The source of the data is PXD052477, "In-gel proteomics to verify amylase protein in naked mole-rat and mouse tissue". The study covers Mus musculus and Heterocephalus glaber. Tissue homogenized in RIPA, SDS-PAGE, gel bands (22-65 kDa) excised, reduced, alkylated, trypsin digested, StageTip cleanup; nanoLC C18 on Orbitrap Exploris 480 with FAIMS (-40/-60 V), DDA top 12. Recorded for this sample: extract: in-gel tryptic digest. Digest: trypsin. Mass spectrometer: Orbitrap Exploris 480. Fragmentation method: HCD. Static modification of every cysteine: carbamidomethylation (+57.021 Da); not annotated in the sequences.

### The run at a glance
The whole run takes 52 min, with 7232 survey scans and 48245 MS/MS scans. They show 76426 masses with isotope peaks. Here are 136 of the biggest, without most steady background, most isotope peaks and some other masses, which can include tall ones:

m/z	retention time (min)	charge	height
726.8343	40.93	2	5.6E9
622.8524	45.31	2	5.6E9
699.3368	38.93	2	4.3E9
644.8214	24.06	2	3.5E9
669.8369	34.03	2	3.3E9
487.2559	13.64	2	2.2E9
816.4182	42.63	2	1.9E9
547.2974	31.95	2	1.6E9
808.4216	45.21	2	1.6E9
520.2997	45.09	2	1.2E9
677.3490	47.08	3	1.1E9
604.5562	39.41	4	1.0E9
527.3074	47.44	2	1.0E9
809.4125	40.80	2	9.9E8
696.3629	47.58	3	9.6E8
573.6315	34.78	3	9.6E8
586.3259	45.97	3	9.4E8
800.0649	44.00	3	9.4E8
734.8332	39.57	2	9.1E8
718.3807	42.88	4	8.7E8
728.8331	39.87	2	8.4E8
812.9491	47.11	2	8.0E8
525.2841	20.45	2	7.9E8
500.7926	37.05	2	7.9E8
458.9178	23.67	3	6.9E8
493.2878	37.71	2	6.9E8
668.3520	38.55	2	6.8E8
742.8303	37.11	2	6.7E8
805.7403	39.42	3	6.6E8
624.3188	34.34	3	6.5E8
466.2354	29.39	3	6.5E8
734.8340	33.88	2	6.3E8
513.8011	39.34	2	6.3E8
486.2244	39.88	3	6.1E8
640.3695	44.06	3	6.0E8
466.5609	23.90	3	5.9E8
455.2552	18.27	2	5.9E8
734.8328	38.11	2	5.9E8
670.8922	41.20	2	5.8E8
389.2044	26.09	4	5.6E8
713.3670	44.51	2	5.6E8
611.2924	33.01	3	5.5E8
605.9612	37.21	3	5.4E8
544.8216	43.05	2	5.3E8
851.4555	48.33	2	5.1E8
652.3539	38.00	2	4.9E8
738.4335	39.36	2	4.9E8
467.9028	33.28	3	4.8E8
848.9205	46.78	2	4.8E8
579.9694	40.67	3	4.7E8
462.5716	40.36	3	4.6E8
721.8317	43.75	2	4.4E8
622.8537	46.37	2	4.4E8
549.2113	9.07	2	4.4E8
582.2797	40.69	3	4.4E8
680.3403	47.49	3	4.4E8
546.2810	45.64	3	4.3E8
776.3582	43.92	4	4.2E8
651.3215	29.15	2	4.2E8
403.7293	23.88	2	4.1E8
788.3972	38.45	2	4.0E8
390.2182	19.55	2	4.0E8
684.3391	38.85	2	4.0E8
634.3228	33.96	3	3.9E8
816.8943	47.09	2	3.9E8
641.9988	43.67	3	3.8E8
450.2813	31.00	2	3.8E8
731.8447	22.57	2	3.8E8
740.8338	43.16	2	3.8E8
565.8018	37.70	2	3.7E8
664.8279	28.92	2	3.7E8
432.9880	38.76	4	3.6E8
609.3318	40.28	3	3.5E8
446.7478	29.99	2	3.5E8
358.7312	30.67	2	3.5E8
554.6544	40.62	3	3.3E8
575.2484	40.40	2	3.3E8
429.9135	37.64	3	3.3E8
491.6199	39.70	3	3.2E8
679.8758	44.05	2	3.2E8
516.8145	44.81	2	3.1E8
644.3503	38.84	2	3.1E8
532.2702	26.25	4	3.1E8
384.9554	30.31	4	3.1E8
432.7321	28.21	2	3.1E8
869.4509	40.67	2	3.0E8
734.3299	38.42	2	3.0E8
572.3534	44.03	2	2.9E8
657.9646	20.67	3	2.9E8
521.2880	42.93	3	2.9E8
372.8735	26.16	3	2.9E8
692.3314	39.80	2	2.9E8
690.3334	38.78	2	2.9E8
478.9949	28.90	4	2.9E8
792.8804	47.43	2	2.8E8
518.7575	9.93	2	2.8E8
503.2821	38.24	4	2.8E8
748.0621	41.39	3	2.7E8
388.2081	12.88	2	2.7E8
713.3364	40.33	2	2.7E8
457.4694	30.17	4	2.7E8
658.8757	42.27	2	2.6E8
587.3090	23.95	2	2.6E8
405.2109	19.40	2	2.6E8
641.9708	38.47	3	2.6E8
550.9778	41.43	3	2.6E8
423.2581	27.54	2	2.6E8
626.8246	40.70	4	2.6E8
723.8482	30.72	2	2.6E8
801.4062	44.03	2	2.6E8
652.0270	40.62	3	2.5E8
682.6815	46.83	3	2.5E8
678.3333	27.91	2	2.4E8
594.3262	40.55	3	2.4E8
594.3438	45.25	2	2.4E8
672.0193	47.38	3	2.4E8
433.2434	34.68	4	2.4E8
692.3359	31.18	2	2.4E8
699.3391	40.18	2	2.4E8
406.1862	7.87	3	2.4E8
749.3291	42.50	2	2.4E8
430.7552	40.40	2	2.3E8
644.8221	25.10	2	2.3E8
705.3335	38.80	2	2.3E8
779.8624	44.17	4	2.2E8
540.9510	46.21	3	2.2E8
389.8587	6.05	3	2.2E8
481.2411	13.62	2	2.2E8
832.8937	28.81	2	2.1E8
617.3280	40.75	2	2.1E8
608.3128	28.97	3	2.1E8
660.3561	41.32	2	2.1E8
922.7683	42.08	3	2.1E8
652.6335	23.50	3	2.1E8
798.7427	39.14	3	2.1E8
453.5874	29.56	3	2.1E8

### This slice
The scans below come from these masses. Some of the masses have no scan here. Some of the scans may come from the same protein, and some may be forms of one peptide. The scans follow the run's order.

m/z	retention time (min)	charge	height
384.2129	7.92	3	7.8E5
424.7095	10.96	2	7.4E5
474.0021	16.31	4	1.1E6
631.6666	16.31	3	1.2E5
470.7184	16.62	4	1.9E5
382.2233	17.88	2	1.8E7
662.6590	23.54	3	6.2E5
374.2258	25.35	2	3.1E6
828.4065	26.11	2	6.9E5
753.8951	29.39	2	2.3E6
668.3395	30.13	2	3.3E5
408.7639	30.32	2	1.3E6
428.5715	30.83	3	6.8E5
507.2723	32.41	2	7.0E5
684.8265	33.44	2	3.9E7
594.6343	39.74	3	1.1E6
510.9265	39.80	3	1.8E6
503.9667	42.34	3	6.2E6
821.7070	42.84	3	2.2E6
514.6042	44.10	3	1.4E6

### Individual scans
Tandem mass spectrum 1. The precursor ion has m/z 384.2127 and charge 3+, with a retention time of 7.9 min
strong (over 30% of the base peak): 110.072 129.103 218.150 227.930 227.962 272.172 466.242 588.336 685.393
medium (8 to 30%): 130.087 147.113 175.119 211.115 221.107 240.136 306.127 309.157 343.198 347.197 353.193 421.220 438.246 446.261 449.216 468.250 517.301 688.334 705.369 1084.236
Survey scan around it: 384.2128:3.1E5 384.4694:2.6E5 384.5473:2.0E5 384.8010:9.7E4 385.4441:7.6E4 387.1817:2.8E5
Putative peptide: KAEHPAAVEAK (confidence 0.99)
From: Breast carcinoma-amplified sequence 1 isoform X1 (Bcas1, A0AAX6RE30, Heterocephalus glaber)
Peak assignments:
| m/z | ion |
|---|---|
| 110.072 | imm. H |
| 129.103 | y1-H2O |
| 130.087 | y1-NH3 |
| 147.113 | y1 |
| 218.150 | y2 |
| 240.136 | PAA internal |
| 309.157 | b6-NH3^2 |
| 343.198 | y7^2 |
| 347.197 | y3 |
| 353.193 | b7^2 |
| 438.246 | a4 |
| 446.261 | y4 |
| 449.216 | b4-NH3 |
| 466.242 | b4 |
| 468.250 | PAAVE internal |
| 517.301 | y5 |
| 588.336 | y6 |
| 685.393 | y7 |
| 688.334 | b7-NH3 |
| 705.369 | b7 |

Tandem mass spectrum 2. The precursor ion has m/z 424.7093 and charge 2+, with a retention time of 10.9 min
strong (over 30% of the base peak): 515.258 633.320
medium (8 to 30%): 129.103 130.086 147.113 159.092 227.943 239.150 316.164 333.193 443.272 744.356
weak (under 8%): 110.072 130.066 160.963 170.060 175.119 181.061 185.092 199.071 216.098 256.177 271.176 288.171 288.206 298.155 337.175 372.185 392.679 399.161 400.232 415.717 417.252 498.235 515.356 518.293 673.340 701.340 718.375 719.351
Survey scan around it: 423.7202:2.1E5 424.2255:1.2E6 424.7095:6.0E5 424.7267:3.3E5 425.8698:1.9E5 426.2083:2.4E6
Putative peptide: SQDTEIR (confidence 0.95)
From: Tyrosine-protein phosphatase non-receptor type (Ptpn1, A0AAX6R286, Heterocephalus glaber)
Peak assignments:
| m/z | ion |
|---|---|
| 175.119 | y1 |
| 199.071 | b2-NH3 |
| 216.098 | b2 |
| 271.176 | y2-NH3 |
| 288.206 | y2 |
| 372.185 | y6-H2O^2 |
| 417.252 | y3 |
| 518.293 | y4 |
| 633.320 | y5 |
| 744.356 | y6-NH3 |

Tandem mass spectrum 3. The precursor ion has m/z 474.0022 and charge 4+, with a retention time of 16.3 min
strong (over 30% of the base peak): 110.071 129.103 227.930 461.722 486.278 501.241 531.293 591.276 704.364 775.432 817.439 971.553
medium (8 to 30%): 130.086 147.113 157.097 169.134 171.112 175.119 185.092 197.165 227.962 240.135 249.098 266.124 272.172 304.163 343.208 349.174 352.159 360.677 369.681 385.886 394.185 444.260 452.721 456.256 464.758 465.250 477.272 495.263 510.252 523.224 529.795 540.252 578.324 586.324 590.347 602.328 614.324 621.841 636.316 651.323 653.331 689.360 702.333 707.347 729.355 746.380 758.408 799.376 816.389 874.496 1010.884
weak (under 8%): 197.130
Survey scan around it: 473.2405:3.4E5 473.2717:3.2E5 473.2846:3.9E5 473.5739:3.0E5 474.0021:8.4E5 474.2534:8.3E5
Putative peptide: HQGAEKSPSPVANLKSDK (confidence 0.99)
From: Breast carcinoma-amplified sequence 1 isoform X1 (Bcas1, A0AAX6RE30, Heterocephalus glaber)
Peak assignments:
| m/z | ion |
|---|---|
| 110.071 | imm. H |
| 129.103 | y1-H2O |
| 130.086 | y1-NH3 |
| 147.113 | y1 |
| 157.097 | SP-CO internal |
| 169.134 | PV-CO internal |
| 171.112 | VA internal |
| 185.092 | SP internal |
| 197.130 | PV internal |
| 249.098 | b2-NH3 |
| 266.124 | b2 |
| 349.174 | y3 |
| 360.677 | b7-H2O^2 |
| 369.681 | b7^2 |
| 385.886 | y11^3 |
| 394.185 | b4 |
| 452.721 | b9-H2O^2 |
| 461.722 | b9^2 |
| 477.272 | y4 |
| 486.278 | y9^2 |
| 501.241 | b10-H2O^2 |
| 510.252 | b10^2 |
| 523.224 | b5 |
| 529.795 | y10^2 |
| 578.324 | y11^2 |
| 590.347 | y5 |
| 621.841 | y12^2 |
| 651.323 | b6 |
| 758.408 | y7-NH3 |
| 775.432 | y7 |
| 874.496 | y8 |
| 971.553 | y9 |
Probably co-isolated: TRDAGIDSASTAPR, 3+, precursor 473.24. Ions: y1 175.119, y2 272.172, y3 343.208, y4 444.260, y5 531.293, y6 602.328, b6 614.324, y7 689.360, b7 729.355, b8 816.389

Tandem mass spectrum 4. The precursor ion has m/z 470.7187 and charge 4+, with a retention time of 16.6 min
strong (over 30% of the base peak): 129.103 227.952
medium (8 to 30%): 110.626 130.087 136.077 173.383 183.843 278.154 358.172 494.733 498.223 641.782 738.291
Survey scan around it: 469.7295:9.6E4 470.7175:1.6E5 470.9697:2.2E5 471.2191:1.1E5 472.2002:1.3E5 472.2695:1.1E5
Putative peptide: NKDEKYNHIDESEMK (confidence 0.85)
From: Heat shock protein 105 kDa (HSPH1, A0A0P6JA28, Heterocephalus glaber)
Peak assignments:
| m/z | ion |
|---|---|
| 129.103 | y1-H2O |
| 130.087 | y1-NH3 |
| 136.077 | imm. Y |
| 278.154 | y2 |
| 358.172 | b3 |
| 494.733 | y8^2 |
| 738.291 | y6 |

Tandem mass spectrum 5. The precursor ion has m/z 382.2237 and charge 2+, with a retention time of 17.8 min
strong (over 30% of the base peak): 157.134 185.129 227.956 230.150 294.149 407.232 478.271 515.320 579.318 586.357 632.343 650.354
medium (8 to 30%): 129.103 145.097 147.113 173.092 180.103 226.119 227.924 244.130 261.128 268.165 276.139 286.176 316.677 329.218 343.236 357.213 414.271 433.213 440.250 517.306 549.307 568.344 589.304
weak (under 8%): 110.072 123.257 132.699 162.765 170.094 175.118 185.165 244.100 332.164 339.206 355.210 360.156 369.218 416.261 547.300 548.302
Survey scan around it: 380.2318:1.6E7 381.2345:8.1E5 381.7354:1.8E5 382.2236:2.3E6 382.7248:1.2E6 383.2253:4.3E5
Putative peptide: IATAIM[+15.9949]K (confidence 0.99)
From: Fumarate hydratase, mitochondrial (FH, G5BL29, Heterocephalus glaber)
Peak assignments:
| m/z | ion |
|---|---|
| 129.103 | y1-H2O |
| 145.097 | AT-CO internal |
| 147.113 | y1 |
| 157.134 | a2 |
| 173.092 | AT internal |
| 185.129 | b2 |
| 226.119 | ATA-H2O internal |
| 230.150 | y2-CH4SO |
| 244.130 | ATA internal |
| 261.128 | IM[+15.9949] internal |
| 268.165 | b3-H2O |
| 276.139 | y2-H2O |
| 286.176 | b3 |
| 294.149 | y2 |
| 316.677 | y6-H2O^2 |
| 329.218 | a4 |
| 332.164 | AIM[+15.9949] internal |
| 339.206 | b4-H2O |
| 343.236 | y3-CH4SO |
| 357.213 | b4 |
| 407.232 | y3 |
| 414.271 | y4-CH4SO |
| 433.213 | TAIM[+15.9949] internal |
| 478.271 | y4 |
| 515.320 | y5-CH4SO |
| 579.318 | y5 |
| 586.357 | y6-CH4SO |
| 632.343 | y6-H2O |
| 650.354 | y6 |

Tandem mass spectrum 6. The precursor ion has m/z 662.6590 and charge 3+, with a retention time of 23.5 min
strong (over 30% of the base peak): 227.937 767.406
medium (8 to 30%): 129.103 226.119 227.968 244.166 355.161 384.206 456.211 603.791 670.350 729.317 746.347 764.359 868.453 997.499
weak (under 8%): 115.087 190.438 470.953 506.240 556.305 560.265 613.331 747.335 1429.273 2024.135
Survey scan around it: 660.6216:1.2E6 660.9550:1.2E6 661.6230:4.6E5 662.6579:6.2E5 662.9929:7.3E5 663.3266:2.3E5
Putative peptide: SDKANFTPQETPGGPQSPK (confidence 0.90)
From: Breast carcinoma-amplified sequence 1 isoform X1 (Bcas1, A0AAX6RE30, Heterocephalus glaber)
Peak assignments:
| m/z | ion |
|---|---|
| 129.103 | y1-H2O |
| 226.119 | PQ internal |
| 244.166 | y2 |
| 355.161 | PQE internal |
| 384.206 | y8^2 |
| 456.211 | TPQE internal |
| 556.305 | y5 |
| 613.331 | y6 |
| 670.350 | y7 |
| 746.347 | b7-H2O |
| 747.335 | b7-NH3 |
| 764.359 | b7 |
| 767.406 | y8 |
| 868.453 | y9 |
| 997.499 | y10 |

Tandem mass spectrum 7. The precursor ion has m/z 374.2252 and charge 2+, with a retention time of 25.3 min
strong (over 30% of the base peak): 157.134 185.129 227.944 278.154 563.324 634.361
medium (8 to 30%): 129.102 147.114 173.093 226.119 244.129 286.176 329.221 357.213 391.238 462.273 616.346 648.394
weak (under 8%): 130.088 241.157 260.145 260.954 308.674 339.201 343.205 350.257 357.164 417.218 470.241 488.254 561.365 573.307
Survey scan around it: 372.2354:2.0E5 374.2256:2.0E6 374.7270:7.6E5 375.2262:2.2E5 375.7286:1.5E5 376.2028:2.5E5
Compared with scan 5, this peptide measures about 16.00 Da lighter. The peaks in common include that scan's b2, b3, b4 and y1. Shifted by that mass: that scan's y2 to 278.154, y3 to 391.238, y4 to 462.273, y5 to 563.324, y6 to 634.361.
Putative peptide: IATAIMK (confidence 0.99)
From: Fumarate hydratase, mitochondrial (FH, G5BL29, Heterocephalus glaber)
Peak assignments:
| m/z | ion |
|---|---|
| 129.102 | y1-H2O |
| 130.088 | y1-NH3 |
| 147.114 | y1 |
| 157.134 | a2 |
| 173.093 | AT internal |
| 185.129 | b2 |
| 226.119 | ATA-H2O internal |
| 244.129 | ATA internal |
| 260.145 | y2-H2O |
| 278.154 | y2 |
| 286.176 | b3 |
| 329.221 | a4 |
| 339.201 | b4-H2O |
| 357.213 | b4 |
| 391.238 | y3 |
| 417.218 | TAIM internal |
| 462.273 | y4 |
| 563.324 | y5 |
| 616.346 | y6-H2O |
| 634.361 | y6 |

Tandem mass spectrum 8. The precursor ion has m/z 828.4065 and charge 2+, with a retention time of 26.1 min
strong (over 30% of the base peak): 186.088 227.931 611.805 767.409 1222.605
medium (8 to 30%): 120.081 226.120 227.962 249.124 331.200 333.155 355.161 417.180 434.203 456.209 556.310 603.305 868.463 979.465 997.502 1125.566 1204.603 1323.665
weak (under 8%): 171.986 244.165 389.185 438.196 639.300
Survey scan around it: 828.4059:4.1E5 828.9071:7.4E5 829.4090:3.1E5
Relative to scan 6, this peptide measures about 330.16 Da lighter. Shared peaks include scan 6's y2, y5, y8, y9 and y10. Moved by the same mass: scan 6's b7 to 434.203 (b4 here).
Putative peptide: ANFTPQETPGGPQSPK (confidence 0.99)
From: Breast carcinoma-amplified sequence 1 isoform X1 (Bcas1, A0AAX6RE30, Heterocephalus glaber)
Peak assignments:
| m/z | ion |
|---|---|
| 120.081 | imm. F |
| 186.088 | b2 |
| 226.120 | PQ internal |
| 244.165 | y2 |
| 249.124 | FT internal |
| 331.200 | y3 |
| 333.155 | b3 |
| 355.161 | PQE internal |
| 417.180 | b4-NH3 |
| 434.203 | b4 |
| 456.209 | TPQE internal |
| 556.310 | y5 |
| 603.305 | y12-NH3^2 |
| 611.805 | y12^2 |
| 767.409 | y8 |
| 868.463 | y9 |
| 997.502 | y10 |
| 1125.566 | y11 |
| 1204.603 | y12-H2O |
| 1222.605 | y12 |
| 1323.665 | y13 |

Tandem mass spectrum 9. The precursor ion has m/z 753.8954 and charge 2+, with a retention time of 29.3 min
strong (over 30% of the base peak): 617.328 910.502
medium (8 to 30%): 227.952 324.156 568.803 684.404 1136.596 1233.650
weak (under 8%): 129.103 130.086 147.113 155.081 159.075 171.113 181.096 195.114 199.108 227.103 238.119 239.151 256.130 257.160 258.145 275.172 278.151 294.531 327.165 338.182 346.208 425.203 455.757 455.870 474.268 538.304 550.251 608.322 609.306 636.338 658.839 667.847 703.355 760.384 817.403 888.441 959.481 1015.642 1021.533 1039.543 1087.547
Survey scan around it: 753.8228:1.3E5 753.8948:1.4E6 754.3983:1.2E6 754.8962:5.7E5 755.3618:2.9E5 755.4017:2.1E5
Putative peptide: ATTPPEPEPLGAAQK (confidence 0.99)
From: Breast carcinoma-amplified sequence 1 isoform X1 (Bcas1, A0AAX6RE30, Heterocephalus glaber)
Peak assignments:
| m/z | ion |
|---|---|
| 129.103 | y1-H2O |
| 130.086 | y1-NH3 |
| 147.113 | y1 |
| 155.081 | b2-H2O |
| 171.113 | LG internal |
| 181.096 | TP-H2O internal |
| 195.114 | PP internal |
| 199.108 | TP internal |
| 227.103 | PE internal |
| 256.130 | b3-H2O |
| 257.160 | y2-H2O |
| 258.145 | y2-NH3 |
| 275.172 | y2 |
| 324.156 | PPE internal |
| 346.208 | y3 |
| 425.203 | TPPE internal |
| 455.757 | y9^2 |
| 474.268 | y5 |
| 538.304 | PLGAAQ internal |
| 550.251 | PPEPE internal |
| 568.803 | y11^2 |
| 608.322 | y12-H2O^2 |
| 617.328 | y12^2 |
| 667.847 | y13^2 |
| 684.404 | y7 |
| 910.502 | y9 |
| 1021.533 | y10-H2O |
| 1039.543 | y10 |
| 1136.596 | y11 |
| 1233.650 | y12 |

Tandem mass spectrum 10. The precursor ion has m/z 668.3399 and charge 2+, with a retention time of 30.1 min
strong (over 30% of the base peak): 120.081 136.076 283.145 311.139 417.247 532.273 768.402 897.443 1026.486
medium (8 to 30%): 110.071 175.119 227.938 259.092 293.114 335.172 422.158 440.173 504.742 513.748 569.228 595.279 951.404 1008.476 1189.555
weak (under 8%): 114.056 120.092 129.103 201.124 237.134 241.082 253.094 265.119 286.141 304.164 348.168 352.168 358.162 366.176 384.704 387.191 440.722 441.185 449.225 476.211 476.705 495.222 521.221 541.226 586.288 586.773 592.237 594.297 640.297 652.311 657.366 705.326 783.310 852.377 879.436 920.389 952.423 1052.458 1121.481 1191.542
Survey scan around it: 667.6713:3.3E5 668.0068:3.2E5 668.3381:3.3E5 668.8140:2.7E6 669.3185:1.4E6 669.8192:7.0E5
Putative peptide: FYKEVHDLER (confidence 0.99)
From: Nucleosome assembly protein 1-like 1 (GW7_19611, G5BGR5, Heterocephalus glaber)
Peak assignments:
| m/z | ion |
|---|---|
| 110.071 | imm. H |
| 120.081 | imm. F |
| 136.076 | imm. Y |
| 175.119 | y1 |
| 237.134 | VH internal |
| 253.094 | HD internal |
| 283.145 | a2 |
| 304.164 | y2 |
| 311.139 | b2 |
| 335.172 | y5^2 |
| 348.168 | EVH-H2O internal |
| 358.162 | DLE internal |
| 366.176 | EVH internal |
| 384.704 | y6^2 |
| 417.247 | y3 |
| 449.225 | y7^2 |
| 495.222 | HDLE internal |
| 532.273 | y4 |
| 586.288 | y9-NH3^2 |
| 652.311 | y5-NH3 |
| 768.402 | y6 |
| 879.436 | y7-H2O |
| 897.443 | y7 |

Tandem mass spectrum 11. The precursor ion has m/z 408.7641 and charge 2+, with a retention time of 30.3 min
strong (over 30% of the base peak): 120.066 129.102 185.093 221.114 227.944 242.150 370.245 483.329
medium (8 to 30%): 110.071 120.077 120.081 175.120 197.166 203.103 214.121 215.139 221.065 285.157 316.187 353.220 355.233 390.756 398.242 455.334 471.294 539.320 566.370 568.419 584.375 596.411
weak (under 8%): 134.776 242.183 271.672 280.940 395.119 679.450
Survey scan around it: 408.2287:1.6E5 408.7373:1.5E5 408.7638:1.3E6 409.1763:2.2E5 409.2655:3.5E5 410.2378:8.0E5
Putative peptide: KIILQTT (confidence 0.75); or KIIQLTT (confidence 0.10)
These differ by one swap of neighbours.
From: Olfactory receptor (Or5b113, Q8VFW1, Mus musculus), if the peptide is right
Peak assignments under the best match:
| m/z | ion |
|---|---|
| 120.066 | y1 |
| 203.103 | y2-H2O |
| 221.114 | y2 |
| 242.183 | b2 |
| 355.233 | ILQ internal |
| 568.419 | a5 |
| 596.411 | b5 |
| 679.450 | b6-H2O |

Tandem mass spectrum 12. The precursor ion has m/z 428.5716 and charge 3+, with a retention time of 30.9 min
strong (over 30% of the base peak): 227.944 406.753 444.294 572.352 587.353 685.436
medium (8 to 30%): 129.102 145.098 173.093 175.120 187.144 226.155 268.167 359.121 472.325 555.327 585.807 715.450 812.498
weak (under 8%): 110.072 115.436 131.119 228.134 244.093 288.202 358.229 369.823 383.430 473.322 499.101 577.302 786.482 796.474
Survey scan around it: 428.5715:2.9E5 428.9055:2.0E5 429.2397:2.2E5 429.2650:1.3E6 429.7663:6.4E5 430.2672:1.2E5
Putative peptide: INEDPKDALLR (confidence 0.99)
From: Kinesin-like protein KIF17 (Kif17, Q99PW8, Mus musculus) (or a close relative)
Peak assignments:
| m/z | ion |
|---|---|
| 175.120 | y1 |
| 228.134 | b2 |
| 288.202 | y2 |
| 358.229 | y6^2 |
| 359.121 | NED internal |
| 406.753 | y7^2 |
| 472.325 | y4 |
| 577.302 | y10-NH3^2 |
| 585.807 | y10^2 |
| 587.353 | y5 |
| 715.450 | y6 |
| 812.498 | y7 |
Probably co-isolated: ATIQGVLR, 2+, precursor 429.26. Ions: b2 173.093, y4 444.294, y5 572.352, y6 685.436, y7 786.482

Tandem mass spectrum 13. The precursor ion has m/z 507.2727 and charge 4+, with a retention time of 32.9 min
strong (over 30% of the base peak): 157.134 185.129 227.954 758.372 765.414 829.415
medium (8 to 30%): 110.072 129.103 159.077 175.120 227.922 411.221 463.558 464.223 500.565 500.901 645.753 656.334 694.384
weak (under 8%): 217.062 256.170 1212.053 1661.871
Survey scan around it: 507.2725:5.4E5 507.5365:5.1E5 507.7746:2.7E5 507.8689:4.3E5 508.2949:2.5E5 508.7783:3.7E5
Putative peptide: no reliable match

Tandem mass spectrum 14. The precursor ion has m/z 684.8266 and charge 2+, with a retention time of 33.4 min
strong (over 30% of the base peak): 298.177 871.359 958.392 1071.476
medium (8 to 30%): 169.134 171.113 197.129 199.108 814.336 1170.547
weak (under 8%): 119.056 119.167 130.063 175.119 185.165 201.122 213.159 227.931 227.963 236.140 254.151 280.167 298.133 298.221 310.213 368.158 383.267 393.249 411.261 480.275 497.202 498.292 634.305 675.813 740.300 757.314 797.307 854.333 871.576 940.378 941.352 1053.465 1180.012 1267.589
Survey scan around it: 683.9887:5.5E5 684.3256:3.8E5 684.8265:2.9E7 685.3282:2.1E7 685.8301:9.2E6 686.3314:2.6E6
Putative peptide: TPLVSPYSM[+15.9949]DSR (confidence 0.35)
Peak assignments:
| m/z | ion |
|---|---|
| 171.113 | a2 |
| 175.119 | y1 |
| 185.165 | LV-CO internal |
| 199.108 | b2 |
| 213.159 | LV internal |
| 310.213 | PLV internal |
| 383.267 | a4 |
| 393.249 | b4-H2O |
| 411.261 | b4 |
| 480.275 | b5-H2O |
| 498.292 | b5 |
| 634.305 | y11^2 |
| 675.813 | precursor-H2O^2 |
| 854.333 | y7-NH3 |
| 871.359 | y7 |
| 940.378 | y8-H2O |
| 958.392 | y8 |
| 1170.547 | y10 |
| 1267.589 | y11 |

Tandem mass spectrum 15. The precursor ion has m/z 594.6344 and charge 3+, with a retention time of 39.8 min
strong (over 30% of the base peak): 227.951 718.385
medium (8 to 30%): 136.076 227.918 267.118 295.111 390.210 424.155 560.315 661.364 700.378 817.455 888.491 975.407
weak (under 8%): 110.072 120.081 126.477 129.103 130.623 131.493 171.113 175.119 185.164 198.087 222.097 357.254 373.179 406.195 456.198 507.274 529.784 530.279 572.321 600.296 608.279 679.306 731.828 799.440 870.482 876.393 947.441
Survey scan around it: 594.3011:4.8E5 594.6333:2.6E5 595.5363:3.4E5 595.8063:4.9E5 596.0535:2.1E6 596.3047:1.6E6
Putative peptide: MYELAAGGTAVGTGLNTR (confidence 0.99)
From: Fumarate hydratase, mitochondrial (FH, G5BL29, Heterocephalus glaber)
Peak assignments:
| m/z | ion |
|---|---|
| 136.076 | imm. Y |
| 171.113 | AV internal |
| 175.119 | y1 |
| 267.118 | a2 |
| 295.111 | b2 |
| 373.179 | y3-NH3 |
| 390.210 | y3 |
| 406.195 | YEL internal |
| 424.155 | b3 |
| 560.315 | y5 |
| 608.279 | b5 |
| 661.364 | y6 |
| 679.306 | b6 |
| 700.378 | y7-H2O |
| 718.385 | y7 |
| 799.440 | y8-H2O |
| 817.455 | y8 |
| 870.482 | y9-H2O |
| 876.393 | b9-H2O |
| 888.491 | y9 |

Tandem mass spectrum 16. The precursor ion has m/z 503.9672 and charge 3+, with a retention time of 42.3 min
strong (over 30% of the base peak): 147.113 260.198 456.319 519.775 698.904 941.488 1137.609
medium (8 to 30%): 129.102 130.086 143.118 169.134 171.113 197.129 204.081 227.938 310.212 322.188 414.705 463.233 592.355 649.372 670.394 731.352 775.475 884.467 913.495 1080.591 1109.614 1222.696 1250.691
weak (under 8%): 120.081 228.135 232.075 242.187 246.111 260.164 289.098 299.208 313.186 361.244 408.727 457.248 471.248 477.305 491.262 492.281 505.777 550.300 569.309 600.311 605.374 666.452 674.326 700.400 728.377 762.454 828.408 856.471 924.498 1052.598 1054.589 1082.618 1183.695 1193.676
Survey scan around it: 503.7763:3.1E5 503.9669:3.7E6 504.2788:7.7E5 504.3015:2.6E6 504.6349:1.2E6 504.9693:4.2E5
Putative peptide: IGGVTERMPIPVIK (confidence 0.99)
From: Fumarate hydratase, mitochondrial (FH, G5BL29, Heterocephalus glaber)
Peak assignments:
| m/z | ion |
|---|---|
| 129.102 | y1-H2O |
| 130.086 | y1-NH3 |
| 143.118 | a2 |
| 147.113 | y1 |
| 169.134 | PV-CO internal |
| 171.113 | b2 |
| 197.129 | PV internal |
| 228.135 | b3 |
| 242.187 | y2-H2O |
| 260.198 | y2 |
| 310.212 | IPV internal |
| 456.319 | y4 |
| 471.248 | b9^2 |
| 477.305 | y8^2 |
| 592.355 | y10^2 |
| 666.452 | y6 |
| 670.394 | y12^2 |
| 698.904 | y13^2 |
| 913.495 | a9 |
| 941.488 | b9 |
| 1183.695 | y10 |
| 1222.696 | a12 |
| 1250.691 | b12 |
Probably co-isolated: SGTLVIDFR, 2+, precursor 504.28. Ions: b3 246.111, y2 322.188, y4 550.300, y5 649.372, y6 762.454

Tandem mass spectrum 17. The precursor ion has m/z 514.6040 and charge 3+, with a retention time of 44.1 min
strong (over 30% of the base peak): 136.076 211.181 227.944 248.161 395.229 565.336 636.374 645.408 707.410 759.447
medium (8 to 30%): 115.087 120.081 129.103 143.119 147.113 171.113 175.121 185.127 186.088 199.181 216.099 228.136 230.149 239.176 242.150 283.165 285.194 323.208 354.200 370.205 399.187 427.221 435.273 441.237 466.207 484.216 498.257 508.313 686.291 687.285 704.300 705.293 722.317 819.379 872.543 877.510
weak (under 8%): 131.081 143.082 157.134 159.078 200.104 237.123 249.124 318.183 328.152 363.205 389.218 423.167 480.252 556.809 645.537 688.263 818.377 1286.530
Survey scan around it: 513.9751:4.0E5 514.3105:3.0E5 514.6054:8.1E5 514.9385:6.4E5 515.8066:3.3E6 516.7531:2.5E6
Putative peptide: ANNTTYGLAAGLFTK (confidence 0.50); or ANNTTYGLAAGIFTK (confidence 0.50)
These differ only by I and L, which have the same mass.
From: Aldehyde dehydrogenase 1A1 (Aldh1a1, P24549, Mus musculus)
Peak assignments under the best match:
| m/z | ion |
|---|---|
| 115.087 | AA-CO internal |
| 120.081 | imm. F |
| 129.103 | y1-H2O |
| 136.076 | imm. Y |
| 143.082 | AA internal |
| 143.119 | GL-CO internal |
| 147.113 | y1 |
| 157.134 | LA-CO internal |
| 171.113 | GL internal |
| 185.127 | LA internal |
| 186.088 | b2 |
| 200.104 | AAG internal |
| 216.099 | NT internal |
| 230.149 | y2-H2O |
| 242.150 | GLA internal |
| 248.161 | y2 |
| 249.124 | FT internal |
| 318.183 | GLF internal |
| 389.218 | AGLF internal |
| 395.229 | y3 |
| 484.216 | b5-H2O |
| 508.313 | y4 |
| 565.336 | y5 |
| 636.374 | y6 |
| 704.300 | b7-H2O |
| 707.410 | y7 |
| 722.317 | b7 |
| 818.377 | b8-NH3 |
| 877.510 | y9 |

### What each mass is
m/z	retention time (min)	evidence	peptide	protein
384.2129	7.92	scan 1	KAEHPAAVEAK	Bcas1
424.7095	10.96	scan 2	SQDTEIR	Ptpn1
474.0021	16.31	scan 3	HQGAEKSPSPVANLKSDK	Bcas1
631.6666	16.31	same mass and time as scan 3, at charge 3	HQGAEKSPSPVANLKSDK	Bcas1
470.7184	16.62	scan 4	NKDEKYNHIDESEMK	HSPH1
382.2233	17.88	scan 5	IATAIM[+15.9949]K	Fumarate hydratase, mitochondrial (G5BL29)
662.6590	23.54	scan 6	SDKANFTPQETPGGPQSPK	Bcas1
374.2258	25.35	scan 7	IATAIMK	Fumarate hydratase, mitochondrial (G5BL29)
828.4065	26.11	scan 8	ANFTPQETPGGPQSPK	Bcas1
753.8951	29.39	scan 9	ATTPPEPEPLGAAQK	Bcas1
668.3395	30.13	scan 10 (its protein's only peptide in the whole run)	FYKEVHDLER	Nucleosome assembly protein 1-like 1 (G5BGR5) (rests on one peptide)
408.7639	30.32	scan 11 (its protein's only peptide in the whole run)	KIILQTT (uncertain)	Or5b113, if the peptide is right (rests on one peptide)
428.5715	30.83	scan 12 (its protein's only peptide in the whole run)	INEDPKDALLR	Kif17 (or a close relative) (rests on one peptide)
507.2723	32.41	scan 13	no label	-
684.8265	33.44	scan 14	TPLVSPYSM[+15.9949]DSR (only a guess)	-
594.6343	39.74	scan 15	MYELAAGGTAVGTGLNTR	Fumarate hydratase, mitochondrial (G5BL29)
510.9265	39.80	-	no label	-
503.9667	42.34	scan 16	IGGVTERMPIPVIK	Fumarate hydratase, mitochondrial (G5BL29)
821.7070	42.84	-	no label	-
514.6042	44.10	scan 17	ANNTTYGLAAGLFTK (I or L uncertain)	Aldh1a1

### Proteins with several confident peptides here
- Scans 1, 3, 6, 8 and 9: 5 peptides of Breast carcinoma-amplified sequence 1 isoform X1 (Bcas1, A0AAX6RE30, Heterocephalus glaber). These scans cover residues 279-289, 417-450 and 537-551 of its 640 residues.
- Scans 5, 7, 15 and 16: 3 peptides of Fumarate hydratase, mitochondrial (FH, G5BL29, Heterocephalus glaber). These scans cover residues 79-92, 114-120 and 267-284 of its 508 residues.